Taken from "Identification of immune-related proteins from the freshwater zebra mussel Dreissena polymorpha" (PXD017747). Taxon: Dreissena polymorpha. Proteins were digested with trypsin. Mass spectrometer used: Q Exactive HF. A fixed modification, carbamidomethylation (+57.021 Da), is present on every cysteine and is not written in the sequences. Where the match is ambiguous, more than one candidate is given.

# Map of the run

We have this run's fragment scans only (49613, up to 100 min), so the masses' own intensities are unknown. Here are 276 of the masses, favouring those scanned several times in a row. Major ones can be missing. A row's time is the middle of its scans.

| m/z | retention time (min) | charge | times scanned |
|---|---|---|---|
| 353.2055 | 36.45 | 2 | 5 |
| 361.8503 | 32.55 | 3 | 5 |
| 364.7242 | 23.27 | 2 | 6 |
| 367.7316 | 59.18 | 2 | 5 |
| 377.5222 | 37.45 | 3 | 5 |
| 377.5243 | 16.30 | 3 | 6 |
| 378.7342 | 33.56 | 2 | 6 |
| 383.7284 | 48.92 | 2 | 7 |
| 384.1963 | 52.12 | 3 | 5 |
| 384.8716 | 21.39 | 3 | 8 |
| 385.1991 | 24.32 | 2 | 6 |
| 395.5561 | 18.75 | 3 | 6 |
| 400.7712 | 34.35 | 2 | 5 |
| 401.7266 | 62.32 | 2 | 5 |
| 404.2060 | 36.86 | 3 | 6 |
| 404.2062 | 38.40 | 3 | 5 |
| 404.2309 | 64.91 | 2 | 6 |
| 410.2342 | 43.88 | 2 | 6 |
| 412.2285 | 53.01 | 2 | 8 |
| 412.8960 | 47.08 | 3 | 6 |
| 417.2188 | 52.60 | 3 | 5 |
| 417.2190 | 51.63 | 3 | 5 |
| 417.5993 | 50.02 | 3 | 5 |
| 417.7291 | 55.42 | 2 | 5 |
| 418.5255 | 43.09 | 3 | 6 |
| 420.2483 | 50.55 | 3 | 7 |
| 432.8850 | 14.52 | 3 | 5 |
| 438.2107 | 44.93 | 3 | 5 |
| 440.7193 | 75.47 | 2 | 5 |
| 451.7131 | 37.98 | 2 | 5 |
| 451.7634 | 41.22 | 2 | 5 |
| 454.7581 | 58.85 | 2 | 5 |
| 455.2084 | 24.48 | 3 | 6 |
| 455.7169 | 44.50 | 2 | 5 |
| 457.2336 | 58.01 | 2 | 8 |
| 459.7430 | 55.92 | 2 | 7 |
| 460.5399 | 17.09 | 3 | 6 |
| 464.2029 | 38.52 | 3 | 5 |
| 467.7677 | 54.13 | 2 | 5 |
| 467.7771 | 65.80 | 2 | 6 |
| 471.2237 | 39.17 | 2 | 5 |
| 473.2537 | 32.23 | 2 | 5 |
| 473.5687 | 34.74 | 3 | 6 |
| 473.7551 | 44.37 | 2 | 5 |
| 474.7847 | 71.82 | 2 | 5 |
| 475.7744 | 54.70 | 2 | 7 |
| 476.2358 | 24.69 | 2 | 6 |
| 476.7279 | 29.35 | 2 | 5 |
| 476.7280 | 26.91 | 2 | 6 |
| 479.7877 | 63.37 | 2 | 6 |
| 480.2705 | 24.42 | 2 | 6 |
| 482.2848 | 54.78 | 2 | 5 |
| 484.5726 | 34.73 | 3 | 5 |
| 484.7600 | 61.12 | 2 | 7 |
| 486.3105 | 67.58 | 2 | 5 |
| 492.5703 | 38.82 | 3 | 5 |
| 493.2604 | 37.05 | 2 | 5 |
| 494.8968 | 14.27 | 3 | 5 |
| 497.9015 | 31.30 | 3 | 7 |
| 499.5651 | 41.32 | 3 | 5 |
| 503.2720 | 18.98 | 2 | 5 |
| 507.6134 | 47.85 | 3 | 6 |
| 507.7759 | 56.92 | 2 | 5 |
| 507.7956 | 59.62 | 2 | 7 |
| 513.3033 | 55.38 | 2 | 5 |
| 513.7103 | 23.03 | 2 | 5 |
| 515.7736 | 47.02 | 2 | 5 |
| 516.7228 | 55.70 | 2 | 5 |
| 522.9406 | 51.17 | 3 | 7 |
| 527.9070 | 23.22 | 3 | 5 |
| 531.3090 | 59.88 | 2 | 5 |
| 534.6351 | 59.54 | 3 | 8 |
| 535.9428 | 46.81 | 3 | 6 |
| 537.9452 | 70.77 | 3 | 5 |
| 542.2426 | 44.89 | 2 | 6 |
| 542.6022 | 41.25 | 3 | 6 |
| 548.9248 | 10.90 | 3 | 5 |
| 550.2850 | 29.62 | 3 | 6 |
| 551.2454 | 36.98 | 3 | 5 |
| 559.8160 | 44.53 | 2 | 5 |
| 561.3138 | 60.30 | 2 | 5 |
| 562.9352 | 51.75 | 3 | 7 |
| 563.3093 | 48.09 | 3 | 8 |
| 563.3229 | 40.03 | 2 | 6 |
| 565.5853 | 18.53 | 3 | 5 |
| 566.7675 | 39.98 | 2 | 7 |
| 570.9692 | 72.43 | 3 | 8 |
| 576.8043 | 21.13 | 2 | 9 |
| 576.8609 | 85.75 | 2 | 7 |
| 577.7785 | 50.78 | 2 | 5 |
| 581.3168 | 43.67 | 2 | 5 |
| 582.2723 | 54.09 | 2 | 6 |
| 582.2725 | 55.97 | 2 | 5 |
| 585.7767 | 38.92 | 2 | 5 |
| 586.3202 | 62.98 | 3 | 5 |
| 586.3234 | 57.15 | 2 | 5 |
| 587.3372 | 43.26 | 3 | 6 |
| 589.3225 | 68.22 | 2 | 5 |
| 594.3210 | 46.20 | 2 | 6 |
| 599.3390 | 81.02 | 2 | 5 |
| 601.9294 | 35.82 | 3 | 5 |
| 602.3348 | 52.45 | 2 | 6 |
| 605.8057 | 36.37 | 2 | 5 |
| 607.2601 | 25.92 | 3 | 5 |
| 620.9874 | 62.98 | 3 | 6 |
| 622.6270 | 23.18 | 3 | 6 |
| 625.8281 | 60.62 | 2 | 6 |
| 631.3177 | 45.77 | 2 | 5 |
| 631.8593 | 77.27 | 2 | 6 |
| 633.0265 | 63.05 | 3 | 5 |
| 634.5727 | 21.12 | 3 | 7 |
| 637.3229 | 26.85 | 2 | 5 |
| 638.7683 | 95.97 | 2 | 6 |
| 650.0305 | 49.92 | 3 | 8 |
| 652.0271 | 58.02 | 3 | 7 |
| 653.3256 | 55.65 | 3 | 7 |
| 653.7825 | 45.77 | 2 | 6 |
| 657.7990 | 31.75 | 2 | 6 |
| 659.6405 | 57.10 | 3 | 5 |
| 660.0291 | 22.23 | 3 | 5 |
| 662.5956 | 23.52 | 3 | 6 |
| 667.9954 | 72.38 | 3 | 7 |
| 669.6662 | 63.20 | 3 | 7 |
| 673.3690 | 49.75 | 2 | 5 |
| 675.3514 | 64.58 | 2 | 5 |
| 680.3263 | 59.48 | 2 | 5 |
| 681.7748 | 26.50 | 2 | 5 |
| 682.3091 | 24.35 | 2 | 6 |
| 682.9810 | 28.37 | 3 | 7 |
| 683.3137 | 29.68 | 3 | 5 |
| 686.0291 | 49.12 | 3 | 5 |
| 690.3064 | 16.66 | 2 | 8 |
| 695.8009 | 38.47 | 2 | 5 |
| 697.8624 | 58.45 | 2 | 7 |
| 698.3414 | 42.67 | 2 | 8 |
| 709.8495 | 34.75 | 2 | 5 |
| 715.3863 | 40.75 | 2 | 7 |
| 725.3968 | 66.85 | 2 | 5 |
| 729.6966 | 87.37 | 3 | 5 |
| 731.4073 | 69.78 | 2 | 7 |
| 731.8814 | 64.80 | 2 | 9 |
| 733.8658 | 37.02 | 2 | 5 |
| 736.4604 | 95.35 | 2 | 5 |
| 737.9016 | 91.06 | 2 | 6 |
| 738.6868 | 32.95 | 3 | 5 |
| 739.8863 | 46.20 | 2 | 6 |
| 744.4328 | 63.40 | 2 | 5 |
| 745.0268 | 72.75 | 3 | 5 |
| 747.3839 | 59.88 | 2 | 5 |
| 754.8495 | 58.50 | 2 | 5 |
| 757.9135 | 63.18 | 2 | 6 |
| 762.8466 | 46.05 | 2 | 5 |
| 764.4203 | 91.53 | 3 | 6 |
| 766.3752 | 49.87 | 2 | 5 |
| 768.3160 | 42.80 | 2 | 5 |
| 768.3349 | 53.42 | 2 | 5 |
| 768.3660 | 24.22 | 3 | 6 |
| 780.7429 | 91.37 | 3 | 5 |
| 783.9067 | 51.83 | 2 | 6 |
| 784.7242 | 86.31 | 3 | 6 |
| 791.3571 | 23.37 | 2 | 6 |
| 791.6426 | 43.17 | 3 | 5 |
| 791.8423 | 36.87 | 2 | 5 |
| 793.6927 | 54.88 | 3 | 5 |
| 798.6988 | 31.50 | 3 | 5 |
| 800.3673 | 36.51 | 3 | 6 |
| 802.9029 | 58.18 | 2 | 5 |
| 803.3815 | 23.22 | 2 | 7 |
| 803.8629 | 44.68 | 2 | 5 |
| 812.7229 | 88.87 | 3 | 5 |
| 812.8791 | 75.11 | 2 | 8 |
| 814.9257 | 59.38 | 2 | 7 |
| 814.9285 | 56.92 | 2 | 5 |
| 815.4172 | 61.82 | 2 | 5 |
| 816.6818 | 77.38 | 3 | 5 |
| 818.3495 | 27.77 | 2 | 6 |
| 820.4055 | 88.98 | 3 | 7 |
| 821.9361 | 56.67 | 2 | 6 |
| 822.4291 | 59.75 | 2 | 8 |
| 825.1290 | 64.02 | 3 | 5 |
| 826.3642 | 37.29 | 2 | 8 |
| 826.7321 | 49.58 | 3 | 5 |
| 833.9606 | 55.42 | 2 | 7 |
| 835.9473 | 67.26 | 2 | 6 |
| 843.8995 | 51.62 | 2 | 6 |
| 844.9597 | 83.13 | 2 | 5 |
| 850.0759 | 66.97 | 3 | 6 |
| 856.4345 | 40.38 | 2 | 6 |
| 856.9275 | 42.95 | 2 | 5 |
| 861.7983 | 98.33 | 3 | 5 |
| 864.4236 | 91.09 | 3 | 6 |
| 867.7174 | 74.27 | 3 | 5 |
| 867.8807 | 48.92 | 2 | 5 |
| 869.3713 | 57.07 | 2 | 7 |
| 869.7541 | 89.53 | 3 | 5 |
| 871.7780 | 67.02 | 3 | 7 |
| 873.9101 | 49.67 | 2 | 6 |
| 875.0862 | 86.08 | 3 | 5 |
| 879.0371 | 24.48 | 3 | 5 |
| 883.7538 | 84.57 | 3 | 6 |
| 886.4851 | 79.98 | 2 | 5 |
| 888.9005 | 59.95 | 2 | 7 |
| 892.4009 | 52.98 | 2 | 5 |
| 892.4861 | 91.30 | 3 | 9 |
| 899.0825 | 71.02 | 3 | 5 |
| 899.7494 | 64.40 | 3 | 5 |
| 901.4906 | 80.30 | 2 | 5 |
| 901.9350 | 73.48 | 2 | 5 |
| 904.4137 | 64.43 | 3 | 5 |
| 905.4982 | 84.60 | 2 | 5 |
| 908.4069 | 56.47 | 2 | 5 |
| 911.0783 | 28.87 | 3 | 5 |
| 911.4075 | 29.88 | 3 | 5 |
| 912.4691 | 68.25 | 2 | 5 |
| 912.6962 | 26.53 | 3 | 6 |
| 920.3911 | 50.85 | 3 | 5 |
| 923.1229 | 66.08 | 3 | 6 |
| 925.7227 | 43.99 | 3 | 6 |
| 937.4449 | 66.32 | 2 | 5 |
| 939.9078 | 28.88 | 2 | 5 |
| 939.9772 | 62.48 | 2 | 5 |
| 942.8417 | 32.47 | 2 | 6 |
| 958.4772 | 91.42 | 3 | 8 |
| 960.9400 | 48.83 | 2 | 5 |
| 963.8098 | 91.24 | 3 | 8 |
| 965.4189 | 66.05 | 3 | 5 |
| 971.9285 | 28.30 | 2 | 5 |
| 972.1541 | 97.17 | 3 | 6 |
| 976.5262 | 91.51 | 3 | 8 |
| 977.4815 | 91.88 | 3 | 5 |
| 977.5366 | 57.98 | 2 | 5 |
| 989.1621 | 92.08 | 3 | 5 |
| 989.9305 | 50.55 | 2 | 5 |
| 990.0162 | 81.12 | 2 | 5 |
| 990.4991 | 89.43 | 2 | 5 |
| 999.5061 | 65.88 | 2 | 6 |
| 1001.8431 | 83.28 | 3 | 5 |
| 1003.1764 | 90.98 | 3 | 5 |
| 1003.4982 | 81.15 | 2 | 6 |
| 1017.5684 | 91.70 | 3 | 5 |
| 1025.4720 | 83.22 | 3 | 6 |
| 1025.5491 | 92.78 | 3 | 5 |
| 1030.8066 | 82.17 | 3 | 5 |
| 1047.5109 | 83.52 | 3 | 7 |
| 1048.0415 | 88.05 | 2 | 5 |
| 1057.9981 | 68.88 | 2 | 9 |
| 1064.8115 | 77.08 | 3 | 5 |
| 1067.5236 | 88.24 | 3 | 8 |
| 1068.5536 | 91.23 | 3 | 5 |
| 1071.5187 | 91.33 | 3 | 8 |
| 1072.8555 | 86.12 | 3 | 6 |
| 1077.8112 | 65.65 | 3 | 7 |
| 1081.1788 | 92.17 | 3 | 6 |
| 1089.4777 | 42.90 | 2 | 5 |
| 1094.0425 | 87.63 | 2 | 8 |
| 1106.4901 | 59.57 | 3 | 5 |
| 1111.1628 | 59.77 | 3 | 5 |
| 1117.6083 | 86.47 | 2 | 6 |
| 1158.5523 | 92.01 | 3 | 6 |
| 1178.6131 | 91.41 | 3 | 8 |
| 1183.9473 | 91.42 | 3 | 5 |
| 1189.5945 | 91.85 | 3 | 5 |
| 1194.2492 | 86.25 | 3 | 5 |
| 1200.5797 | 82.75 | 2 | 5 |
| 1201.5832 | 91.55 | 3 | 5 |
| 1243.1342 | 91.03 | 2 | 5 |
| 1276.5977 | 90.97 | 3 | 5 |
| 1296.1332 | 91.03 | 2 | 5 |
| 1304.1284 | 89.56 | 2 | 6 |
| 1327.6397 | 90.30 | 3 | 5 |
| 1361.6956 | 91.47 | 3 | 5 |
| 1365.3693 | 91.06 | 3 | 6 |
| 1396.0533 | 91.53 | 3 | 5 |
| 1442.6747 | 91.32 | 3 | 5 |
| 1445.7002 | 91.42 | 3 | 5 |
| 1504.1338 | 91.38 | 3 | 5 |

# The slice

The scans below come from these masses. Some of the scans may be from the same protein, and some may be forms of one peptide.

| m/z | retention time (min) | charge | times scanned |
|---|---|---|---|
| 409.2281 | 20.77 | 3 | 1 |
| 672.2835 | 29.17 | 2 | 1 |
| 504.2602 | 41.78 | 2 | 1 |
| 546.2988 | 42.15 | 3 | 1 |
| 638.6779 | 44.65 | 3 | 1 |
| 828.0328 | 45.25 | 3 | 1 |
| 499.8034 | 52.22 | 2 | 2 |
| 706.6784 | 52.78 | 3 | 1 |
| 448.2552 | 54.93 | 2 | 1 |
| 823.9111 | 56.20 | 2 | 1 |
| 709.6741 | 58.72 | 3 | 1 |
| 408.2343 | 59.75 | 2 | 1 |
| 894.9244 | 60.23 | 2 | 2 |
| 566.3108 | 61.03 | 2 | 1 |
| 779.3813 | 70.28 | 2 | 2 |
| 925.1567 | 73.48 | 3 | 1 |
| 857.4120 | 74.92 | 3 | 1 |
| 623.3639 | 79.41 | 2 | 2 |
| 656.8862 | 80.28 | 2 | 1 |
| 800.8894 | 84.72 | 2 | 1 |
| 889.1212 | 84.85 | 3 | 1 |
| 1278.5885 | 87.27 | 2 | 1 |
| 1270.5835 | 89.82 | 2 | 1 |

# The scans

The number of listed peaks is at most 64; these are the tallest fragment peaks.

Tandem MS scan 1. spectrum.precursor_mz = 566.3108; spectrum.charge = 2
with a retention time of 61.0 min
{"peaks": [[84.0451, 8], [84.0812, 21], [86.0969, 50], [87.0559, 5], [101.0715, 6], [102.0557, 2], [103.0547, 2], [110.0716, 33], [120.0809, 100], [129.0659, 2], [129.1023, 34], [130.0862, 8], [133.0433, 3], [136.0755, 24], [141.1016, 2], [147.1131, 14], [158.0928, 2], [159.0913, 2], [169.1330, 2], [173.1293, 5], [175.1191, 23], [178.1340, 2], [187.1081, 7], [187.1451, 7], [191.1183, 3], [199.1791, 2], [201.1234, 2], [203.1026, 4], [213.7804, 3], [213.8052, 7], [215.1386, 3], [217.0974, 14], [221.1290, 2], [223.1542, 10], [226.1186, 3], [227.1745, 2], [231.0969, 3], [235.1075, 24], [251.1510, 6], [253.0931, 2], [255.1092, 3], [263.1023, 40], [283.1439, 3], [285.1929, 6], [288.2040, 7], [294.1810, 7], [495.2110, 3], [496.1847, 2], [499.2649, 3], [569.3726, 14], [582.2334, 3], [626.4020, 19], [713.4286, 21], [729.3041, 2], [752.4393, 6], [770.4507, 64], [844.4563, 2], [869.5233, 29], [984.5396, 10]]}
Top candidate: FDVGSGPAIIR
Match probability: 99%
Peak annotations: immonium L/I (86.0969) | immonium F (120.0809) | y1-NH3 (158.0928) | y1 (175.1191) | II-CO internal (199.1791) | GPA internal (226.1186) | II internal (227.1745) | a2 (235.1075) | b2 (263.1023) | y5^2 (285.1929) | y2 (288.2040) | y5 (569.3726) | y6 (626.4020) | y7 (713.4286) | y8-H2O (752.4393) | y8 (770.4507) | y9 (869.5233) | y10 (984.5396)

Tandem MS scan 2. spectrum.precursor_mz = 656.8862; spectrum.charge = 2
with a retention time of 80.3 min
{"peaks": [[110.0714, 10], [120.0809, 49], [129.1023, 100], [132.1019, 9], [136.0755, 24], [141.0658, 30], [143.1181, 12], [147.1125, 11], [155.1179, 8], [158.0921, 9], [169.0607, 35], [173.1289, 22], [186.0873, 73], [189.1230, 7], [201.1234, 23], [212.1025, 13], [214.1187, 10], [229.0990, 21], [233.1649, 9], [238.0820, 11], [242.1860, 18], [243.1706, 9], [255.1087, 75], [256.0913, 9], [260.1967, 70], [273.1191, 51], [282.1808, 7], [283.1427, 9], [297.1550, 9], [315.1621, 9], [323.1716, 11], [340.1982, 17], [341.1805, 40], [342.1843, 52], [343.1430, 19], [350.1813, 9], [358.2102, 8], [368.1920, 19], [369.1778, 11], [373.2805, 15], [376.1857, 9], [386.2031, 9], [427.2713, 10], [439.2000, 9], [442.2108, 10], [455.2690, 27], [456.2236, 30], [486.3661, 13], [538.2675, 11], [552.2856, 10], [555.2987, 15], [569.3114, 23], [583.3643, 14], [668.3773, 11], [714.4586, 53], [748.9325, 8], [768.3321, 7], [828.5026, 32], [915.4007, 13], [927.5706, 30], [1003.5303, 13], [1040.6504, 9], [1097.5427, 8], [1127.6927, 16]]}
Top candidate: ANSLVNPMLLKL
Match probability: 99%
Peak annotations: y1 (132.1019) | a2 (158.0921) | b2-NH3 (169.0607) | SL-CO internal (173.1289) | b2 (186.0873) | SL internal (201.1234) | NP internal (212.1025) | VN internal (214.1187) | PM internal (229.0990) | y2-H2O (242.1860) | y2-NH3 (243.1706) | b3-H2O (255.1087) | b3-NH3 (256.0913) | y2 (260.1967) | b3 (273.1191) | PML internal (342.1843) | NPM internal (343.1430) | a4 (358.2102) | b4-H2O (368.1920) | b4-NH3 (369.1778) | y3 (373.2805) | b4 (386.2031) | VNPM internal (442.2108) | PMLL internal (455.2690) | y4 (486.3661) | PMLLK internal (583.3643) | y6 (714.4586) | y7 (828.5026) | y8 (927.5706) | y9 (1040.6504) | y10 (1127.6927)

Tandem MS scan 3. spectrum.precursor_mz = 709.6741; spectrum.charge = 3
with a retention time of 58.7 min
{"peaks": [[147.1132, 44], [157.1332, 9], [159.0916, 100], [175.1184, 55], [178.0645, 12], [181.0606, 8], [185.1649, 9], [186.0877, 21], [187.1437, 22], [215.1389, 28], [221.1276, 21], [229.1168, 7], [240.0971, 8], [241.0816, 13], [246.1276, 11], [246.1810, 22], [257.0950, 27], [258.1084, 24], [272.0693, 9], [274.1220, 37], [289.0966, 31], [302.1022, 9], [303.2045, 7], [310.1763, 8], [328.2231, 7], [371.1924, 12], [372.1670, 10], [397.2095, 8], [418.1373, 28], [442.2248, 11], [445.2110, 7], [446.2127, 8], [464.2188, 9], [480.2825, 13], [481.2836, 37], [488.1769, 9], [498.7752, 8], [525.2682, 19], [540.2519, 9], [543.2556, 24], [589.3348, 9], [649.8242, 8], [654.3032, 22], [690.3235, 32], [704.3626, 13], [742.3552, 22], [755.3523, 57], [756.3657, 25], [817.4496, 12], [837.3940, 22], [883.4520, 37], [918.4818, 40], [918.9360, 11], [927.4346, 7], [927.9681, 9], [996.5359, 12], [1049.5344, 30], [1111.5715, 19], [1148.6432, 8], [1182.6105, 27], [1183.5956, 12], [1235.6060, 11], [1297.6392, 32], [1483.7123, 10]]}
Top candidate: LCQELWDADIKTEQSYK
Match probability: 99%
Peak annotations: y1 (147.1132) | immonium W (159.0916) | DI internal (229.1168) | QE-H2O internal (240.0971) | a2 (246.1276) | QE internal (258.1084) | b2 (274.1220) | CQ internal (289.0966) | y2 (310.1763) | QEL internal (371.1924) | y3 (397.2095) | CQE internal (418.1373) | y7^2 (442.2248) | WDAD internal (488.1769) | y8^2 (498.7752) | y4 (525.2682) | y5 (654.3032) | y12^2 (742.3552) | y6 (755.3523) | y7 (883.4520) | y15-NH3^2 (918.9360) | y15^2 (927.4346) | y8 (996.5359) | y9 (1111.5715) | y10 (1182.6105) | y11 (1297.6392) | y12 (1483.7123)

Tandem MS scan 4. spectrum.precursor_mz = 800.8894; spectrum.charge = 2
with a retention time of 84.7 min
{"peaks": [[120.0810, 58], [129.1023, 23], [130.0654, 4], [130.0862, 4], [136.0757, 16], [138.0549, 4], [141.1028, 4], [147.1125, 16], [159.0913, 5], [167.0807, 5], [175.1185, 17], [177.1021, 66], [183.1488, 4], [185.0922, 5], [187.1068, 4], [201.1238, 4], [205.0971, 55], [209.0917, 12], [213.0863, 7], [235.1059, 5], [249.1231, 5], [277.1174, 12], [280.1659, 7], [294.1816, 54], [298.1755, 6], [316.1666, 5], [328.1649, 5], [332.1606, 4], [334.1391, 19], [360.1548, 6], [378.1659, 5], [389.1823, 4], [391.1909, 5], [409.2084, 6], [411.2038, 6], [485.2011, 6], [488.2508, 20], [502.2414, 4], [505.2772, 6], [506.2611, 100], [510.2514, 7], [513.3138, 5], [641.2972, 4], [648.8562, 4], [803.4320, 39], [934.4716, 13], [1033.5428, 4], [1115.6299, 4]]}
Top candidate: no reliable match

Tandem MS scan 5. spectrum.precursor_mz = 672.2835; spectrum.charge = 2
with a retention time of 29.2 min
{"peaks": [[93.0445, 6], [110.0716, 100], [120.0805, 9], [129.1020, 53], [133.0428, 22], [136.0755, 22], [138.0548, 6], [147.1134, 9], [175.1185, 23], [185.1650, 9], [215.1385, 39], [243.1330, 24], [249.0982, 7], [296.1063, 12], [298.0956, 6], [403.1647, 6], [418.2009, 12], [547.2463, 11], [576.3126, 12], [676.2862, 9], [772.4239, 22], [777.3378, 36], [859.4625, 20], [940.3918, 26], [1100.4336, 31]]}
Top candidate: LECYTEEGGER via the M+1 peak
Match probability: 99%
Peak annotations: immonium C(cam) (133.0428) | immonium Y (136.0755) | y1 (175.1185) | a2 (215.1385) | b2 (243.1330) | b3 (403.1647) | y4 (418.2009) | y5 (547.2463) | y6 (676.2862) | y7 (777.3378) | y8 (940.3918) | y9 (1100.4336)

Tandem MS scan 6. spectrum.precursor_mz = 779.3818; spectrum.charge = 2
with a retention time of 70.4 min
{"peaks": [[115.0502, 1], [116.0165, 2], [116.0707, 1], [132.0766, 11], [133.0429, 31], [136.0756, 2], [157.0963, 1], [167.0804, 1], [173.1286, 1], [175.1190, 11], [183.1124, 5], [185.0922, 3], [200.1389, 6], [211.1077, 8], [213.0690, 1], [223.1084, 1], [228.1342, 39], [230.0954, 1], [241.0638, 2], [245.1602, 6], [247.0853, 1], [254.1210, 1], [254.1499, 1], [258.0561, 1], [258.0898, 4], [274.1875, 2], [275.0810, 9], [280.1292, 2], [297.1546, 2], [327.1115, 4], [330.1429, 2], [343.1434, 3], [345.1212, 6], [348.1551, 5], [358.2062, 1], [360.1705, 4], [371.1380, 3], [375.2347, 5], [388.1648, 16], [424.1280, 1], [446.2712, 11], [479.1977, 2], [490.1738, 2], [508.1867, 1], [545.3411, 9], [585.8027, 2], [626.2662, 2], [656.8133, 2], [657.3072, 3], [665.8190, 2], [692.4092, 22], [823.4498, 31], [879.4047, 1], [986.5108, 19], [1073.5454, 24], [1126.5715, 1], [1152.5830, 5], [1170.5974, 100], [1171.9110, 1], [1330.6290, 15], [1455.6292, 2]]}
Top candidate: INCPSYMFVATVR
Match probability: 99%
Peak annotations: immonium C(cam) (133.0429) | immonium Y (136.0756) | PS-CO internal (157.0963) | PS-H2O internal (167.0804) | y1 (175.1190) | PS internal (185.0922) | a2 (200.1389) | b2-NH3 (211.1077) | b2 (228.1342) | CP-CO internal (230.0954) | NC-CO internal (247.0853) | CP internal (258.0898) | y2 (274.1875) | NC internal (275.0810) | CPS-H2O internal (327.1115) | PSY-H2O internal (330.1429) | CPS internal (345.1212) | PSY internal (348.1551) | y3-NH3 (358.2062) | a3 (360.1705) | b3-NH3 (371.1380) | y3 (375.2347) | b3 (388.1648) | y4 (446.2712) | PSYM internal (479.1977) | CPSY internal (508.1867) | y5 (545.3411) | y10^2 (585.8027) | PSYMF internal (626.2662) | y11-H2O^2 (656.8133) | y11-NH3^2 (657.3072) | y11^2 (665.8190) | y6 (692.4092) | y7 (823.4498) | y8 (986.5108) | y9 (1073.5454) | y10-H2O (1152.5830) | y10 (1170.5974) | y11 (1330.6290)

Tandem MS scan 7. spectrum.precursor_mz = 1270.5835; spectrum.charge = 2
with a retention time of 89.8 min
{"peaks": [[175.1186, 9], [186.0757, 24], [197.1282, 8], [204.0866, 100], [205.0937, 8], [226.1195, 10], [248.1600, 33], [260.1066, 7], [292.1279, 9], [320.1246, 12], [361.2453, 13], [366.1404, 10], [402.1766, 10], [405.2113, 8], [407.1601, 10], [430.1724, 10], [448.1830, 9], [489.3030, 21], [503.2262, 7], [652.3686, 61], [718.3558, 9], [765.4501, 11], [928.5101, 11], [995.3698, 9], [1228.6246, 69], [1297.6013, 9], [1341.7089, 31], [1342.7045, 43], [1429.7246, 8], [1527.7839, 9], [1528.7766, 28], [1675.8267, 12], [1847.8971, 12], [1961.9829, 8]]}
Top candidate: AGFGDMNGDFWLGNEYLYQLTK via the M+1 peak
Match probability: 65%
Alternative assignments: AGFGDMN[+0.9840]GDFWLGNEYLYQLTK [20%]
A deamidated peptide is hard to tell from a heavier isotope of the unmodified one.
Peak annotations (top candidate): y2 (248.1600) | YQ internal (292.1279) | FGD internal (320.1246) | y3 (361.2453) | LYQ internal (405.2113) | b5-H2O (430.1724) | b5 (448.1830) | y4 (489.3030) | y5 (652.3686) | y6 (765.4501) | y7 (928.5101) | b10-NH3 (995.3698) | y10 (1228.6246) | y11 (1341.7089) | y11 13C (1342.7045) | y12 (1527.7839) | y12 13C (1528.7766)

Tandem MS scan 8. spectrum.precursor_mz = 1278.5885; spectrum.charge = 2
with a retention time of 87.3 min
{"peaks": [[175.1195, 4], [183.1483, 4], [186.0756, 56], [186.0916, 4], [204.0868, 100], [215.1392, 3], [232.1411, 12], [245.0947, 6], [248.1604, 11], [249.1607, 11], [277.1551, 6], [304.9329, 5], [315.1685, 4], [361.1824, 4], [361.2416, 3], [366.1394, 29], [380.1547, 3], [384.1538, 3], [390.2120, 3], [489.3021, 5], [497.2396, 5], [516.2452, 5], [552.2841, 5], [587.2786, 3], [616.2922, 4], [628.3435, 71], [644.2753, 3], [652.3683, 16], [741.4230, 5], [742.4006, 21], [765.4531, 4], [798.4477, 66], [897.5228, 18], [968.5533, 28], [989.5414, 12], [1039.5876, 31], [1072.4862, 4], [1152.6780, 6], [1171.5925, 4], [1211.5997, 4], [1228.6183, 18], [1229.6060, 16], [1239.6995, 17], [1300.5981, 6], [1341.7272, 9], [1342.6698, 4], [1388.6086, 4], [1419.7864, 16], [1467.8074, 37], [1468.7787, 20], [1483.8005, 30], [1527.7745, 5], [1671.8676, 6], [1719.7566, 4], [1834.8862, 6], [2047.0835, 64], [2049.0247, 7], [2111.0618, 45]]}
Top candidate: AGFGDM[+15.9949]NGDFWLGNEYLYQLTK via the M+1 peak
Match probability: 85%
Alternative assignments: other [15%]
Peak annotations: y2 (248.1604) | y3 (361.2416) | y4 (489.3021) | y5 (652.3683) | y6 (765.4531) | y9 (1171.5925) | y10-NH3 (1211.5997) | y10 (1228.6183) | y11 (1341.7272) | y12 (1527.7745)

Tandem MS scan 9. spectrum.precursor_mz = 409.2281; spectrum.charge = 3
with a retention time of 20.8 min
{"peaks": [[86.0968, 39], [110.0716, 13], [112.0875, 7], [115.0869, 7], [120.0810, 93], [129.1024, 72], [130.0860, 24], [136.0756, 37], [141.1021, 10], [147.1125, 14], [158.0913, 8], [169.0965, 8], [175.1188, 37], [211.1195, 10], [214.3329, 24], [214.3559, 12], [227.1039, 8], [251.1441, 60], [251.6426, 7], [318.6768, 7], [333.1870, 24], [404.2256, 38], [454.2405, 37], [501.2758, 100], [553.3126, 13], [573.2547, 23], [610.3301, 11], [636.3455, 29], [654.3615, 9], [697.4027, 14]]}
Top candidate: ARPEVTAPASAR
Match probability: 99%
Peak annotations: immonium R-NH3 (112.0875) | AP-CO internal (141.1021) | y1-NH3 (158.0913) | AP internal (169.0965) | y1 (175.1188) | b2-NH3 (211.1195) | PE internal (227.1039) | y5^2 (251.1441) | b6-H2O^2 (318.6768) | y3 (333.1870) | y4 (404.2256) | b4 (454.2405) | y5 (501.2758) | b5 (553.3126) | b6-H2O (636.3455) | b6 (654.3615)

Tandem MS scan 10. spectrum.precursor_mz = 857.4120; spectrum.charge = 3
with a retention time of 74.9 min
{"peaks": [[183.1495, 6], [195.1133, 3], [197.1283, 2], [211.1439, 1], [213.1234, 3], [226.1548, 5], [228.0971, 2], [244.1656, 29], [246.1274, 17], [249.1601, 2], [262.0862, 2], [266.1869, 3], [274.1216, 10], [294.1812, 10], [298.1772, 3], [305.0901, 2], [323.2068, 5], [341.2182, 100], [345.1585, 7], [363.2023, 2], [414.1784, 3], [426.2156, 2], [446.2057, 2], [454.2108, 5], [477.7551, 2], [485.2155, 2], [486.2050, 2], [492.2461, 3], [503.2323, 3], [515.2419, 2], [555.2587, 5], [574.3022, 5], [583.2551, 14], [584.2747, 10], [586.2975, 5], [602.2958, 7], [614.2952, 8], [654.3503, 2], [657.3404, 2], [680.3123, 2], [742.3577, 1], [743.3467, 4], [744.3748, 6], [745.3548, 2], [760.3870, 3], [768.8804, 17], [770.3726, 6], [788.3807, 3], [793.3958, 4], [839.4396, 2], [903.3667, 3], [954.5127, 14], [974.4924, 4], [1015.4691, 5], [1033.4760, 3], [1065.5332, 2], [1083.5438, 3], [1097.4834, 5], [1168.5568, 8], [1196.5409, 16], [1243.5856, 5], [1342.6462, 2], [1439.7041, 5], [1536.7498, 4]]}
Top candidate: unknown
Several fragments fit a peptide of similar m/z: CLATGVWSGTPPVCEPISCGVPPK (3+, m/z 857.08): y2 (244.1656) | b2 (274.1216) | y3 (341.2182) | b3 (345.1585) | b4 (446.2057) | b6 (602.2958) | y6 (657.3404) | y7 (744.3748) | b7 (788.3807) | y9 (954.5127) | b10 (1033.4760) | y10 (1083.5438) | y11 (1243.5856) | y12 (1342.6462) | y13 (1439.7041) | y14 (1536.7498)

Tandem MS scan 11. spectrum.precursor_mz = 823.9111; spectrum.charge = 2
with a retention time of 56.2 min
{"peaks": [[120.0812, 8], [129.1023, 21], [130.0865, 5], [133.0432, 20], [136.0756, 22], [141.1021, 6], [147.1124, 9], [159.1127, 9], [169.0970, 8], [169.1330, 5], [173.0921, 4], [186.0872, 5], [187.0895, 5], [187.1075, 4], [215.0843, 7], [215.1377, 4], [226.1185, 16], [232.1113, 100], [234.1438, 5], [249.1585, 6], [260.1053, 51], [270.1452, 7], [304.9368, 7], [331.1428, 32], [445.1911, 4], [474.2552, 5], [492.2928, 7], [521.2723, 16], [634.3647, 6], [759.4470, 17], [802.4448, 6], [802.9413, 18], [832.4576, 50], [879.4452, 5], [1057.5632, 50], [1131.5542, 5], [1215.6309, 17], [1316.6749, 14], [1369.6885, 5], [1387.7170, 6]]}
Top candidate: CVATGTPQPTLTWSK
Match probability: 99%
Peak annotations: y1-H2O (129.1023) | y1-NH3 (130.0865) | a1 (133.0432) | y1 (147.1124) | AT internal (173.0921) | TL internal (215.1377) | PQ internal (226.1185) | a2 (232.1113) | y2 (234.1438) | b2 (260.1053) | b3 (331.1428) | y4 (521.2723) | y7 (832.4576) | y9 (1057.5632) | y11 (1215.6309) | y12 (1316.6749) | y13 (1387.7170)

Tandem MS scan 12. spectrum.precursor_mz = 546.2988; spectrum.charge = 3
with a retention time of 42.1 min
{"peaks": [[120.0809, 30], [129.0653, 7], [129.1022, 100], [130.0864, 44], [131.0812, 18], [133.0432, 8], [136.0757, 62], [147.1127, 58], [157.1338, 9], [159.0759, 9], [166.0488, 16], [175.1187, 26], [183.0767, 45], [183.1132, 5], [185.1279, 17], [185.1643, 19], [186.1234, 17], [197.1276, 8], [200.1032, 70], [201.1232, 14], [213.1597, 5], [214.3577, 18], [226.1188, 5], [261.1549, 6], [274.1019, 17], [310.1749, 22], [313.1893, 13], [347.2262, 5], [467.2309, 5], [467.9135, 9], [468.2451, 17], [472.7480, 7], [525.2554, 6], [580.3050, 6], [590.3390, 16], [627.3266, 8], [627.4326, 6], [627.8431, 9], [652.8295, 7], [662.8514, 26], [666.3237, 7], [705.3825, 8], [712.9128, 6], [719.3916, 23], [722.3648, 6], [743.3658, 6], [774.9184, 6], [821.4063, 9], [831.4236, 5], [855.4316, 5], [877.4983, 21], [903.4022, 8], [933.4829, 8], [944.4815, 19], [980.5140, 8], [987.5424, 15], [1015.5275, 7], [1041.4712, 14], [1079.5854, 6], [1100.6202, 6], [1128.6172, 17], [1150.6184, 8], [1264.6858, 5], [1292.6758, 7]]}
Top candidate: AQLALYRPTNQAYK
Match probability: 99%
Peak annotations: y1-H2O (129.1022) | y1-NH3 (130.0864) | immonium Y (136.0757) | y1 (147.1127) | b2-NH3 (183.0767) | b2 (200.1032) | y2 (310.1749) | b3 (313.1893) | y10^2 (627.3266) | y11^2 (662.8514) | y12^2 (719.3916) | y13-NH3^2 (774.9184) | y7 (821.4063) | a10 (1100.6202) | b10 (1128.6172)

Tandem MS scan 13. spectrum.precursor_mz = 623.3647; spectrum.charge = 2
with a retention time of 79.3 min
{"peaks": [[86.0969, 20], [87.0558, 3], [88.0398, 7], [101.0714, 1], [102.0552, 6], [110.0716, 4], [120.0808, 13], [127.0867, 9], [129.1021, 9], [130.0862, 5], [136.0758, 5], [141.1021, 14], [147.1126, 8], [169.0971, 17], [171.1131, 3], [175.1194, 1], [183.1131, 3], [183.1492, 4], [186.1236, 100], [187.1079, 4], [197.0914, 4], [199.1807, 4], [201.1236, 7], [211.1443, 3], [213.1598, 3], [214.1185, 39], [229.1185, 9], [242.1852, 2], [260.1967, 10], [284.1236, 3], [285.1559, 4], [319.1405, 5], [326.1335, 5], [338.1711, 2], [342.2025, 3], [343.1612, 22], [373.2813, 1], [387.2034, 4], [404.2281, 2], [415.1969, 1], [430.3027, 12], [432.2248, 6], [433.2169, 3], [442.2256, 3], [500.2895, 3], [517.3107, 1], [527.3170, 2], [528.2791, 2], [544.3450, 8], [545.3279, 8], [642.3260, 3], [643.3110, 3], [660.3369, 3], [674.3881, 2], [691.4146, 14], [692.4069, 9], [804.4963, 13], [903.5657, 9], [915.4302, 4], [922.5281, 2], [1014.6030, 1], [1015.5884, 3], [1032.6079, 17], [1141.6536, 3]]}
Top candidate: NVEVLFNGILK
Match probability: 75%
Alternative assignments: other [25%]
Peak annotations: immonium L/I (86.0969) | a1 (87.0558) | immonium E (102.0552) | immonium F (120.0808) | y1-H2O (129.1021) | y1-NH3 (130.0862) | y1 (147.1126) | GI internal (171.1131) | a2 (186.1236) | b2-NH3 (197.0914) | VE-CO internal (201.1236) | VL internal (213.1598) | b2 (214.1185) | VE internal (229.1185) | y2-H2O (242.1852) | y2 (260.1967) | NGI internal (285.1559) | FNG internal (319.1405) | b3-NH3 (326.1335) | EVL internal (342.2025) | b3 (343.1612) | y3 (373.2813) | y4 (430.3027) | LFNG internal (432.2248) | b4 (442.2256) | y5-NH3 (527.3170) | y5 (544.3450) | y6-NH3 (674.3881) | y6 (691.4146) | y7 (804.4963) | y8 (903.5657) | y9-H2O (1014.6030) | y9-NH3 (1015.5884) | y9 (1032.6079)

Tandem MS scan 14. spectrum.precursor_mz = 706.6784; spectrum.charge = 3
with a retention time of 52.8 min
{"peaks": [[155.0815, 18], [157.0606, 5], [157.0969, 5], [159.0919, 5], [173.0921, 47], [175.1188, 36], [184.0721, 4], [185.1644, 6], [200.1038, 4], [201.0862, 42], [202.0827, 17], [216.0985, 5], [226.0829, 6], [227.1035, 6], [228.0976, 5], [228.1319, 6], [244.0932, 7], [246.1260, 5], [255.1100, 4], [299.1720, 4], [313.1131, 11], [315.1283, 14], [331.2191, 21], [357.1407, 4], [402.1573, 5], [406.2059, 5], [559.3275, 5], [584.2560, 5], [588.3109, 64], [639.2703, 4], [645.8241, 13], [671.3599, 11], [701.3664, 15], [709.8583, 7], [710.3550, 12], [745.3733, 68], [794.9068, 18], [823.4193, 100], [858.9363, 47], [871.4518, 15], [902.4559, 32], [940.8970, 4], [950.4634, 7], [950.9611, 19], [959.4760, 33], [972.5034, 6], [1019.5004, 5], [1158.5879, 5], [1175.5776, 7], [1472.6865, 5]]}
Top candidate: AENSAGVAQDWTTVEVERR
Match probability: 99%
Peak annotations: GV internal (157.0969) | immonium W (159.0919) | a2 (173.0921) | y1 (175.1188) | NS-H2O internal (184.0721) | AQ internal (200.1038) | b2 (201.0862) | NS internal (202.0827) | SAG internal (216.0985) | EN-H2O internal (226.0829) | AGV internal (228.1319) | EN internal (244.0932) | VAQ internal (299.1720) | b3 (315.1283) | y2 (331.2191) | b4 (402.1573) | y4 (559.3275) | y9^2 (588.3109) | y10^2 (645.8241) | y11^2 (709.8583) | y11^2 13C (710.3550) | y12^2 (745.3733) | y13^2 (794.9068) | y14^2 (823.4193) | y15^2 (858.9363) | y7-NH3 (871.4518) | y16^2 (902.4559) | y17-H2O^2 (950.4634) | y17-NH3^2 (950.9611) | y17^2 (959.4760) | y8-NH3 (972.5034) | y9-NH3 (1158.5879)

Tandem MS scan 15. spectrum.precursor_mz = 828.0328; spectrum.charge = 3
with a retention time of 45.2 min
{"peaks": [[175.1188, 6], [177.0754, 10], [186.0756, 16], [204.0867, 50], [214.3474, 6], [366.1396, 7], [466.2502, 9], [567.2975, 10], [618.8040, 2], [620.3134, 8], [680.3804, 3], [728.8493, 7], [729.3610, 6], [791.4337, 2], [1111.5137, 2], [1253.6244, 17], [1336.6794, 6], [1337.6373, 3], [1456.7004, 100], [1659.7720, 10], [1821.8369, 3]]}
Top candidate: no reliable match

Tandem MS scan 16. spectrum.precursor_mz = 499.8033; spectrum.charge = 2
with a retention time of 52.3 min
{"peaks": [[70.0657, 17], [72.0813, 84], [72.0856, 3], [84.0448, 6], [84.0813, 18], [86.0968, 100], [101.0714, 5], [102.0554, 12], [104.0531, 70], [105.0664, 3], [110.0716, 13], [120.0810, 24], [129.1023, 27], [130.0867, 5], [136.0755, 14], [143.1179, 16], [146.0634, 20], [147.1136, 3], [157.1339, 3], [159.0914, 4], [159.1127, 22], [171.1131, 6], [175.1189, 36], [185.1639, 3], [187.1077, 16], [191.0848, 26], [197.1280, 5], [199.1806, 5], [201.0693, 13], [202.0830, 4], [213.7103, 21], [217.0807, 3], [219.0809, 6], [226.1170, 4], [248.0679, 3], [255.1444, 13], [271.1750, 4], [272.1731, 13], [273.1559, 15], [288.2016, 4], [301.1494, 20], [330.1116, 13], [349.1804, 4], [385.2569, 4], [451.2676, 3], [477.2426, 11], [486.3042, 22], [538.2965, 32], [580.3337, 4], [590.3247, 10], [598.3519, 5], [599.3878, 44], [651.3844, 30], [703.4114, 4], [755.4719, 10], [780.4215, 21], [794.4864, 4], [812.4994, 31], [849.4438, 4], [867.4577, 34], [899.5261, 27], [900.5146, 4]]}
Top candidate: VSGGVLTIPR
Match probability: 99%
Peak annotations: immonium P (70.0657) | immonium V (72.0813) | immonium L/I (86.0968) | a2 (159.1127) | y1 (175.1189) | b2 (187.1077) | SGG internal (202.0830) | b3-H2O (226.1170) | y2-NH3 (255.1444) | y2 (272.1731) | a4 (273.1559) | b4 (301.1494) | y3 (385.2569) | y4 (486.3042) | y5 (599.3878) | y7 (755.4719) | y8-H2O (794.4864) | y8 (812.4994) | y9 (899.5261)

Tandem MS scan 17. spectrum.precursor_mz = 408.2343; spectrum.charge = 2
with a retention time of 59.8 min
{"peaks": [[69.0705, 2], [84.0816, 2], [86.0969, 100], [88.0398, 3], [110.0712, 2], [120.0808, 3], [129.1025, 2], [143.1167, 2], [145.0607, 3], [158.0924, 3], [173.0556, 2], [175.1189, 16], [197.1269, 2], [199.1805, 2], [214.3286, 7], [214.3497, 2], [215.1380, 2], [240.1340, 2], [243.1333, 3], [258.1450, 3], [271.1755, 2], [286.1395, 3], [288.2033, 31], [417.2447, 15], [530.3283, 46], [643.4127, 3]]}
Top candidate: DGILEIR
Match probability: 99%
Peak annotations: immonium L/I (86.0969) | a1 (88.0398) | a2 (145.0607) | y1-NH3 (158.0924) | b2 (173.0556) | y1 (175.1189) | LE-CO internal (215.1380) | LE internal (243.1333) | a3 (258.1450) | y2-NH3 (271.1755) | b3 (286.1395) | y2 (288.2033) | y3 (417.2447) | y4 (530.3283) | y5 (643.4127)

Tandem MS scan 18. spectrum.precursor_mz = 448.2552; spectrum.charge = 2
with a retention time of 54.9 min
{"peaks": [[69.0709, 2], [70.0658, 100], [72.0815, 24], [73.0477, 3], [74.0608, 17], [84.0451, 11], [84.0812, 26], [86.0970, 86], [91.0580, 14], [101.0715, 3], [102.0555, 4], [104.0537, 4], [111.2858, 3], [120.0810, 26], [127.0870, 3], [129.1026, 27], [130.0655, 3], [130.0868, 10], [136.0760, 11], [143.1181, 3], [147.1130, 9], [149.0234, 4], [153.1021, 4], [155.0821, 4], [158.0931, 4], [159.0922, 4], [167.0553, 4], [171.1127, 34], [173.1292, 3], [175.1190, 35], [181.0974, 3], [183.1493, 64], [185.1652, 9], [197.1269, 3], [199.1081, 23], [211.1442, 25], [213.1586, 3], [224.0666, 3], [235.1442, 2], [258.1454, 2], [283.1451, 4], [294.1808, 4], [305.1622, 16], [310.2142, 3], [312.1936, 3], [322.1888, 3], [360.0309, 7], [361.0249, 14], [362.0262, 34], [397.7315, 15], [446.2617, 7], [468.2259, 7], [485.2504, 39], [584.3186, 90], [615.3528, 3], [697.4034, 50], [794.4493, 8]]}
Top candidate: TPIVYFR
Match probability: 99%
Peak annotations: immonium P (70.0658) | immonium V (72.0815) | a1 (74.0608) | immonium L/I (86.0970) | immonium F (120.0810) | immonium Y (136.0760) | y1-NH3 (158.0931) | a2 (171.1127) | y1 (175.1190) | b2-H2O (181.0974) | PI-CO internal (183.1493) | IV-CO internal (185.1652) | b2 (199.1081) | PI internal (211.1442) | IV internal (213.1586) | b3-H2O (294.1808) | y2-NH3 (305.1622) | PIV internal (310.2142) | b3 (312.1936) | y2 (322.1888) | y6^2 (397.7315) | y3-NH3 (468.2259) | y3 (485.2504) | y4 (584.3186) | y5 (697.4034) | y6 (794.4493)

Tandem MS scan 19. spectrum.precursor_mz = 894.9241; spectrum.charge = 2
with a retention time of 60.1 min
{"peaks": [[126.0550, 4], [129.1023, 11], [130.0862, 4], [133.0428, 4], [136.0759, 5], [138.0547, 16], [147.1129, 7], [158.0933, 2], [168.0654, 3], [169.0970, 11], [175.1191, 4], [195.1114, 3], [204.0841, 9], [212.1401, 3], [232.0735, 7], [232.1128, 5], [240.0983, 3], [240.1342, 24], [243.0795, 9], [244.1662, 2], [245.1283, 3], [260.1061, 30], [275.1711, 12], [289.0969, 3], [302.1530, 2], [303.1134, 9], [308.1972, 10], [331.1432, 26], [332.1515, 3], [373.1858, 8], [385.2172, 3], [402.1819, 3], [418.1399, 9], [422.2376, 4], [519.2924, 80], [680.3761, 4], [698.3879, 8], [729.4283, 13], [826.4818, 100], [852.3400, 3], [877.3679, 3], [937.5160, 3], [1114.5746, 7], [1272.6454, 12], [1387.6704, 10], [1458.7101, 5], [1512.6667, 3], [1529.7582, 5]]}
Top candidate: VCAADGTCQPPLPFGAK
Match probability: 99%
Peak annotations: y1-H2O (129.1023) | y1-NH3 (130.0862) | immonium C(cam) (133.0428) | y1 (147.1129) | PP internal (195.1114) | CA internal (232.0735) | a2 (232.1128) | PF internal (245.1283) | b2 (260.1061) | y3 (275.1711) | CQ internal (289.0969) | CAA internal (303.1134) | PPL internal (308.1972) | b3 (331.1432) | PFGA internal (373.1858) | b4 (402.1819) | CAAD internal (418.1399) | y4 (422.2376) | y5 (519.2924) | y7 (729.4283) | y8 (826.4818) | y9-NH3 (937.5160) | y10 (1114.5746) | y12 (1272.6454) | y13 (1387.6704) | y14 (1458.7101) | y15 (1529.7582)

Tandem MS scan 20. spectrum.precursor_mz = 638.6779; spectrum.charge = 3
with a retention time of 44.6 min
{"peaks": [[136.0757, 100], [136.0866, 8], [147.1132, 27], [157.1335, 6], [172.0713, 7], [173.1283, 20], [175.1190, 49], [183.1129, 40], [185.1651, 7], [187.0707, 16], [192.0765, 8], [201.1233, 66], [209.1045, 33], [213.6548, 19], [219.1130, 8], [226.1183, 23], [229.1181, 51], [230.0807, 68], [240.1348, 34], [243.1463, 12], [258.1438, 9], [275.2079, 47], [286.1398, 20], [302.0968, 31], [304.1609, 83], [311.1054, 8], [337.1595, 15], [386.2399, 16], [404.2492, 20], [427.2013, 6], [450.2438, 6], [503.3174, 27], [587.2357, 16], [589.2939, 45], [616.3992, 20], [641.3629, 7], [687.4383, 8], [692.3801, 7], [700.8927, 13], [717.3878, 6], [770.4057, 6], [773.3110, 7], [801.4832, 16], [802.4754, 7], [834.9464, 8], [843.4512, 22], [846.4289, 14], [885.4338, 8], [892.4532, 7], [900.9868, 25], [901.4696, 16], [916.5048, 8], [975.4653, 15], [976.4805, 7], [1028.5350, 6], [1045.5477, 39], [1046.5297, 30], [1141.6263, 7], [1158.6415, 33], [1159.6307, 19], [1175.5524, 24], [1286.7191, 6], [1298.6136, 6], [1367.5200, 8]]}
Top candidate: LDGEVNKLEDNALVEKK
Match probability: 75%
Alternative assignments: other [25%]
Peak annotations: y1 (147.1132) | a2 (201.1233) | b2 (229.1181) | a3 (258.1438) | y2 (275.2079) | b3 (286.1398) | DGE internal (302.0968) | y3-H2O (386.2399) | y3 (404.2492) | y8-NH3^2 (450.2438) | y4 (503.3174) | y5 (616.3992) | y6 (687.4383) | y12-NH3^2 (692.3801) | y12^2 (700.8927) | y7 (801.4832) | y15-NH3^2 (834.9464) | y15^2 (843.4512) | y16-NH3^2 (892.4532) | y8 (916.5048) | y9-NH3 (1028.5350) | y9 (1045.5477) | y10-NH3 (1141.6263) | y10 (1158.6415) | y11 (1286.7191) | b12 (1298.6136)

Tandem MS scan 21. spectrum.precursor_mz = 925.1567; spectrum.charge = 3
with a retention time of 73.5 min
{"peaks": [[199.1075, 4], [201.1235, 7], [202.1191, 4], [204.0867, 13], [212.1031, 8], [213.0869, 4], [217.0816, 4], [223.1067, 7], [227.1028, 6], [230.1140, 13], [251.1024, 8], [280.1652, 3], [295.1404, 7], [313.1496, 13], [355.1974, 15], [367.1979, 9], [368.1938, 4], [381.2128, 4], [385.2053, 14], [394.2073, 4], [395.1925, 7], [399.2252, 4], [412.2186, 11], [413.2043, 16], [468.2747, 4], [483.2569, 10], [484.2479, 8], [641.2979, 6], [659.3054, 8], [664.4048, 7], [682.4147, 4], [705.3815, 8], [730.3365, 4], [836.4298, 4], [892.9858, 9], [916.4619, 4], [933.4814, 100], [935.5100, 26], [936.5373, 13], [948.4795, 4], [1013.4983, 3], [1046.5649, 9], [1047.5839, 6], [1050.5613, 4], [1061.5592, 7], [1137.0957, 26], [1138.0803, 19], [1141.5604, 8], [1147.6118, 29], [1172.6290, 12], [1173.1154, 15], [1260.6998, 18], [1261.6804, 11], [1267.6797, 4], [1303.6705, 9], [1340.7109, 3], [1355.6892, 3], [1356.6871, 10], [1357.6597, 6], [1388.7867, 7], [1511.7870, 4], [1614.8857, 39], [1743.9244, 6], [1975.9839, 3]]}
Top candidate: QTTVAPTVTMEPEKITIPMGTTGTLR
Match probability: 99%
Peak annotations: PT internal (199.1075) | TV internal (201.1235) | a2 (202.1191) | b2-H2O (212.1031) | b2-NH3 (213.0869) | EP internal (227.1028) | b2 (230.1140) | b3-H2O (313.1496) | PEK internal (355.1974) | PTVT internal (399.2252) | b4-H2O (412.2186) | b4-NH3 (413.2043) | b5-H2O (483.2569) | PTVTME internal (659.3054) | PEKITI internal (682.4147) | y7 (705.3815) | y8 (836.4298) | y9-NH3 (916.4619) | y9 (933.4814) | b10-NH3 (1013.4983) | y10 (1046.5649) | y21^2 (1137.0957) | b11-H2O (1141.5604) | y11 (1147.6118) | y22^2 (1172.6290) | y12 (1260.6998) | y13 (1388.7867) | y15 (1614.8857) | y16 (1743.9244)

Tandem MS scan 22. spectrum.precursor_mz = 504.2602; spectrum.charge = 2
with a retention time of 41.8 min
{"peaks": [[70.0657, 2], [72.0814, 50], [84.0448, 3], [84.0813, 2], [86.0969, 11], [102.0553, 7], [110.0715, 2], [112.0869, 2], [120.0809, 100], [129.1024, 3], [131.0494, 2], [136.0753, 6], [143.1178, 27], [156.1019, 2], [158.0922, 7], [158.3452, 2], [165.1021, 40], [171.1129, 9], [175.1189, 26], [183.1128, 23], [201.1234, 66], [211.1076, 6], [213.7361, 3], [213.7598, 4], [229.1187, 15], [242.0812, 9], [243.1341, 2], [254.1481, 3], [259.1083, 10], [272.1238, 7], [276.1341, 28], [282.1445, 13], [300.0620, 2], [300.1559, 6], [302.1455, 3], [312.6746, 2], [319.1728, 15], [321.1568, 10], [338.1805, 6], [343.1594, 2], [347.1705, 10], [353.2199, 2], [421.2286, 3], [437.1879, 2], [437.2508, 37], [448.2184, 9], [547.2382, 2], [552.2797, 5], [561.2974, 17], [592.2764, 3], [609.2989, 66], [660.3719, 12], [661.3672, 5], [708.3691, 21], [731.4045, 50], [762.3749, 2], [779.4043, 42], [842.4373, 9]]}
Top candidate: EVAVGDVYR
Match probability: 99%
Peak annotations: immonium V (72.0814) | immonium E-H2O (84.0448) | a1 (102.0553) | immonium R-NH3 (112.0869) | immonium Y (136.0753) | VA-CO internal (143.1178) | y1-NH3 (158.0922) | VA internal (171.1129) | y1 (175.1189) | a2 (201.1234) | b2-H2O (211.1076) | b2 (229.1187) | VGD internal (272.1238) | b3-H2O (282.1445) | b3 (300.1559) | y2-NH3 (321.1568) | y2 (338.1805) | AVGD internal (343.1594) | y3 (437.2508) | y4 (552.2797) | y5-NH3 (592.2764) | y5 (609.2989) | y6 (708.3691) | y7-NH3 (762.3749) | y7 (779.4043)
Looks chimeric with: FQAVLEGSR (2+, m/z 503.77): b2 (276.1341) | y3 (319.1728) | b3 (347.1705) | y4 (448.2184) | y5 (561.2974) | y6 (660.3719) | y7 (731.4045)

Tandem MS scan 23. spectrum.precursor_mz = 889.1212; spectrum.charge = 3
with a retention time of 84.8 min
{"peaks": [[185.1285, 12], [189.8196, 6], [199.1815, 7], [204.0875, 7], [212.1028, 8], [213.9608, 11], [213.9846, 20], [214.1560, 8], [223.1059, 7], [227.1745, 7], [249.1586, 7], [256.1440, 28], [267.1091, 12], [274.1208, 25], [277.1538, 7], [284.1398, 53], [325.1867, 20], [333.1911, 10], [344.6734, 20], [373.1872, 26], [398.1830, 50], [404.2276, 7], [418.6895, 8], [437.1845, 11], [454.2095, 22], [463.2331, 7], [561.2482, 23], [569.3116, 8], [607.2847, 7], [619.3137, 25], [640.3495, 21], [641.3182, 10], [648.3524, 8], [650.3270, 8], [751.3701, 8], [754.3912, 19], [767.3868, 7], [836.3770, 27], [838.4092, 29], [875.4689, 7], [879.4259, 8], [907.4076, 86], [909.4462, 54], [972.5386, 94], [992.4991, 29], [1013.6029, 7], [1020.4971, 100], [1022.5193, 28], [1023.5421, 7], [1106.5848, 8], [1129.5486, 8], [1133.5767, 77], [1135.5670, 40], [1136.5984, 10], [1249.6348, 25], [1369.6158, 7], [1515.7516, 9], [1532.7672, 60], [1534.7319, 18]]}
Top candidate: HEPVGVCGAIIPWNYPVQMLAWK
Match probability: 99%
Peak annotations: AI internal (185.1285) | II-CO internal (199.1815) | II internal (227.1745) | PW-CO internal (256.1440) | b2 (267.1091) | PW internal (284.1398) | PVQ internal (325.1867) | y2 (333.1911) | QML internal (373.1872) | PWN internal (398.1830) | y3 (404.2276) | b8^2 (418.6895) | b9^2 (454.2095) | b4 (463.2331) | PWNY internal (561.2482) | PVQML internal (569.3116) | b6 (619.3137) | PVQMLA internal (640.3495) | y5 (648.3524) | b8 (836.3770) | b15-H2O^2 (838.4092) | y7 (875.4689) | b9 (907.4076) | y8 (972.5386) | a10 (992.4991) | b10 (1020.4971) | b11 (1133.5767) | y10 (1249.6348) | y12-NH3 (1515.7516) | y12 (1532.7672)

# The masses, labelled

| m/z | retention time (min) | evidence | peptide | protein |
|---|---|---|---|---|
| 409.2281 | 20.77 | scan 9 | ARPEVTAPASAR | Basement membrane-specific heparan sulfate proteoglycan core protein (A0A9D4H579) |
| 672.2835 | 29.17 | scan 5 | LECYTEEGGER via the M+1 peak | Basement membrane-specific heparan sulfate proteoglycan core protein (A0A9D4H579) |
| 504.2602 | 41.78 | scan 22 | EVAVGDVYR | Glyoxylate reductase/hydroxypyruvate reductase (A0A9D4IZM8) |
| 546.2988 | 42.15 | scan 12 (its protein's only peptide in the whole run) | AQLALYRPTNQAYK | Uncharacterized protein (A0A9D4MQB8) (rests on one peptide) |
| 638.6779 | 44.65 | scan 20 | LDGEVNKLEDNALVEKK (uncertain) | - |
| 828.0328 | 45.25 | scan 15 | not assigned | - |
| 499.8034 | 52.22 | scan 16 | VSGGVLTIPR | Basement membrane-specific heparan sulfate proteoglycan core protein (A0A9D4H579) |
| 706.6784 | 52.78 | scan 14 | AENSAGVAQDWTTVEVERR | Basement membrane-specific heparan sulfate proteoglycan core protein (A0A9D4H579) |
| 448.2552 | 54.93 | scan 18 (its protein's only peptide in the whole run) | TPIVYFR | C1q domain-containing protein (A0A9D4GDG1) (rests on one peptide) |
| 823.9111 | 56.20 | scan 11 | CVATGTPQPTLTWSK | Basement membrane-specific heparan sulfate proteoglycan core protein (A0A9D4H579) |
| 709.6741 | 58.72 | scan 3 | LCQELWDADIKTEQSYK | histidine--tRNA ligase (A0A9D4K8E4) |
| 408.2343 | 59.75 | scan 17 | DGILEIR | Basement membrane-specific heparan sulfate proteoglycan core protein (A0A9D4H579) |
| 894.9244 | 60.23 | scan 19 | VCAADGTCQPPLPFGAK | Uncharacterized protein (A0A9D4GTP5) |
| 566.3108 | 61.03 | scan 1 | FDVGSGPAIIR | Basement membrane-specific heparan sulfate proteoglycan core protein (A0A9D4H579) |
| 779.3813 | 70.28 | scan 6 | INCPSYMFVATVR | Dermatopontin (A0A9D4N9X5) |
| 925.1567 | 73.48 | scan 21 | QTTVAPTVTMEPEKITIPMGTTGTLR | Basement membrane-specific heparan sulfate proteoglycan core protein (A0A9D4H579) |
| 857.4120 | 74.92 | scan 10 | not assigned | - |
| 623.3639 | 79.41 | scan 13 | NVEVLFNGILK (uncertain) | - |
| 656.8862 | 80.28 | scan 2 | ANSLVNPMLLKL | DJ-1/PfpI domain-containing protein (A0A9D4GQQ4) |
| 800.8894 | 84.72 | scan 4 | not assigned | - |
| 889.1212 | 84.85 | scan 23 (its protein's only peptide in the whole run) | HEPVGVCGAIIPWNYPVQMLAWK | Aldehyde dehydrogenase domain-containing protein (A0A9D4G3C8) (rests on one peptide) |
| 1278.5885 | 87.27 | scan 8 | AGFGDM[+15.9949]NGDFWLGNEYLYQLTK via the M+1 peak | a variant or close relative of Fibrinogen C-terminal domain-containing protein (A0A9D4CR96) |
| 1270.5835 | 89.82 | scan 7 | AGFGDMNGDFWLGNEYLYQLTK via the M+1 peak (uncertain) | a variant or close relative of Fibrinogen C-terminal domain-containing protein (A0A9D4CR96) |

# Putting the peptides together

- Scans 1, 5, 9, 11, 14, 16, 17 and 21: 8 peptides of Basement membrane-specific heparan sulfate proteoglycan core protein (DPMN_129146, A0A9D4H579). These scans cover residues 111-120, 175-185, 245-285, 318-336, 667-673, 881-892 and 1035-1045 of its 1672 residues.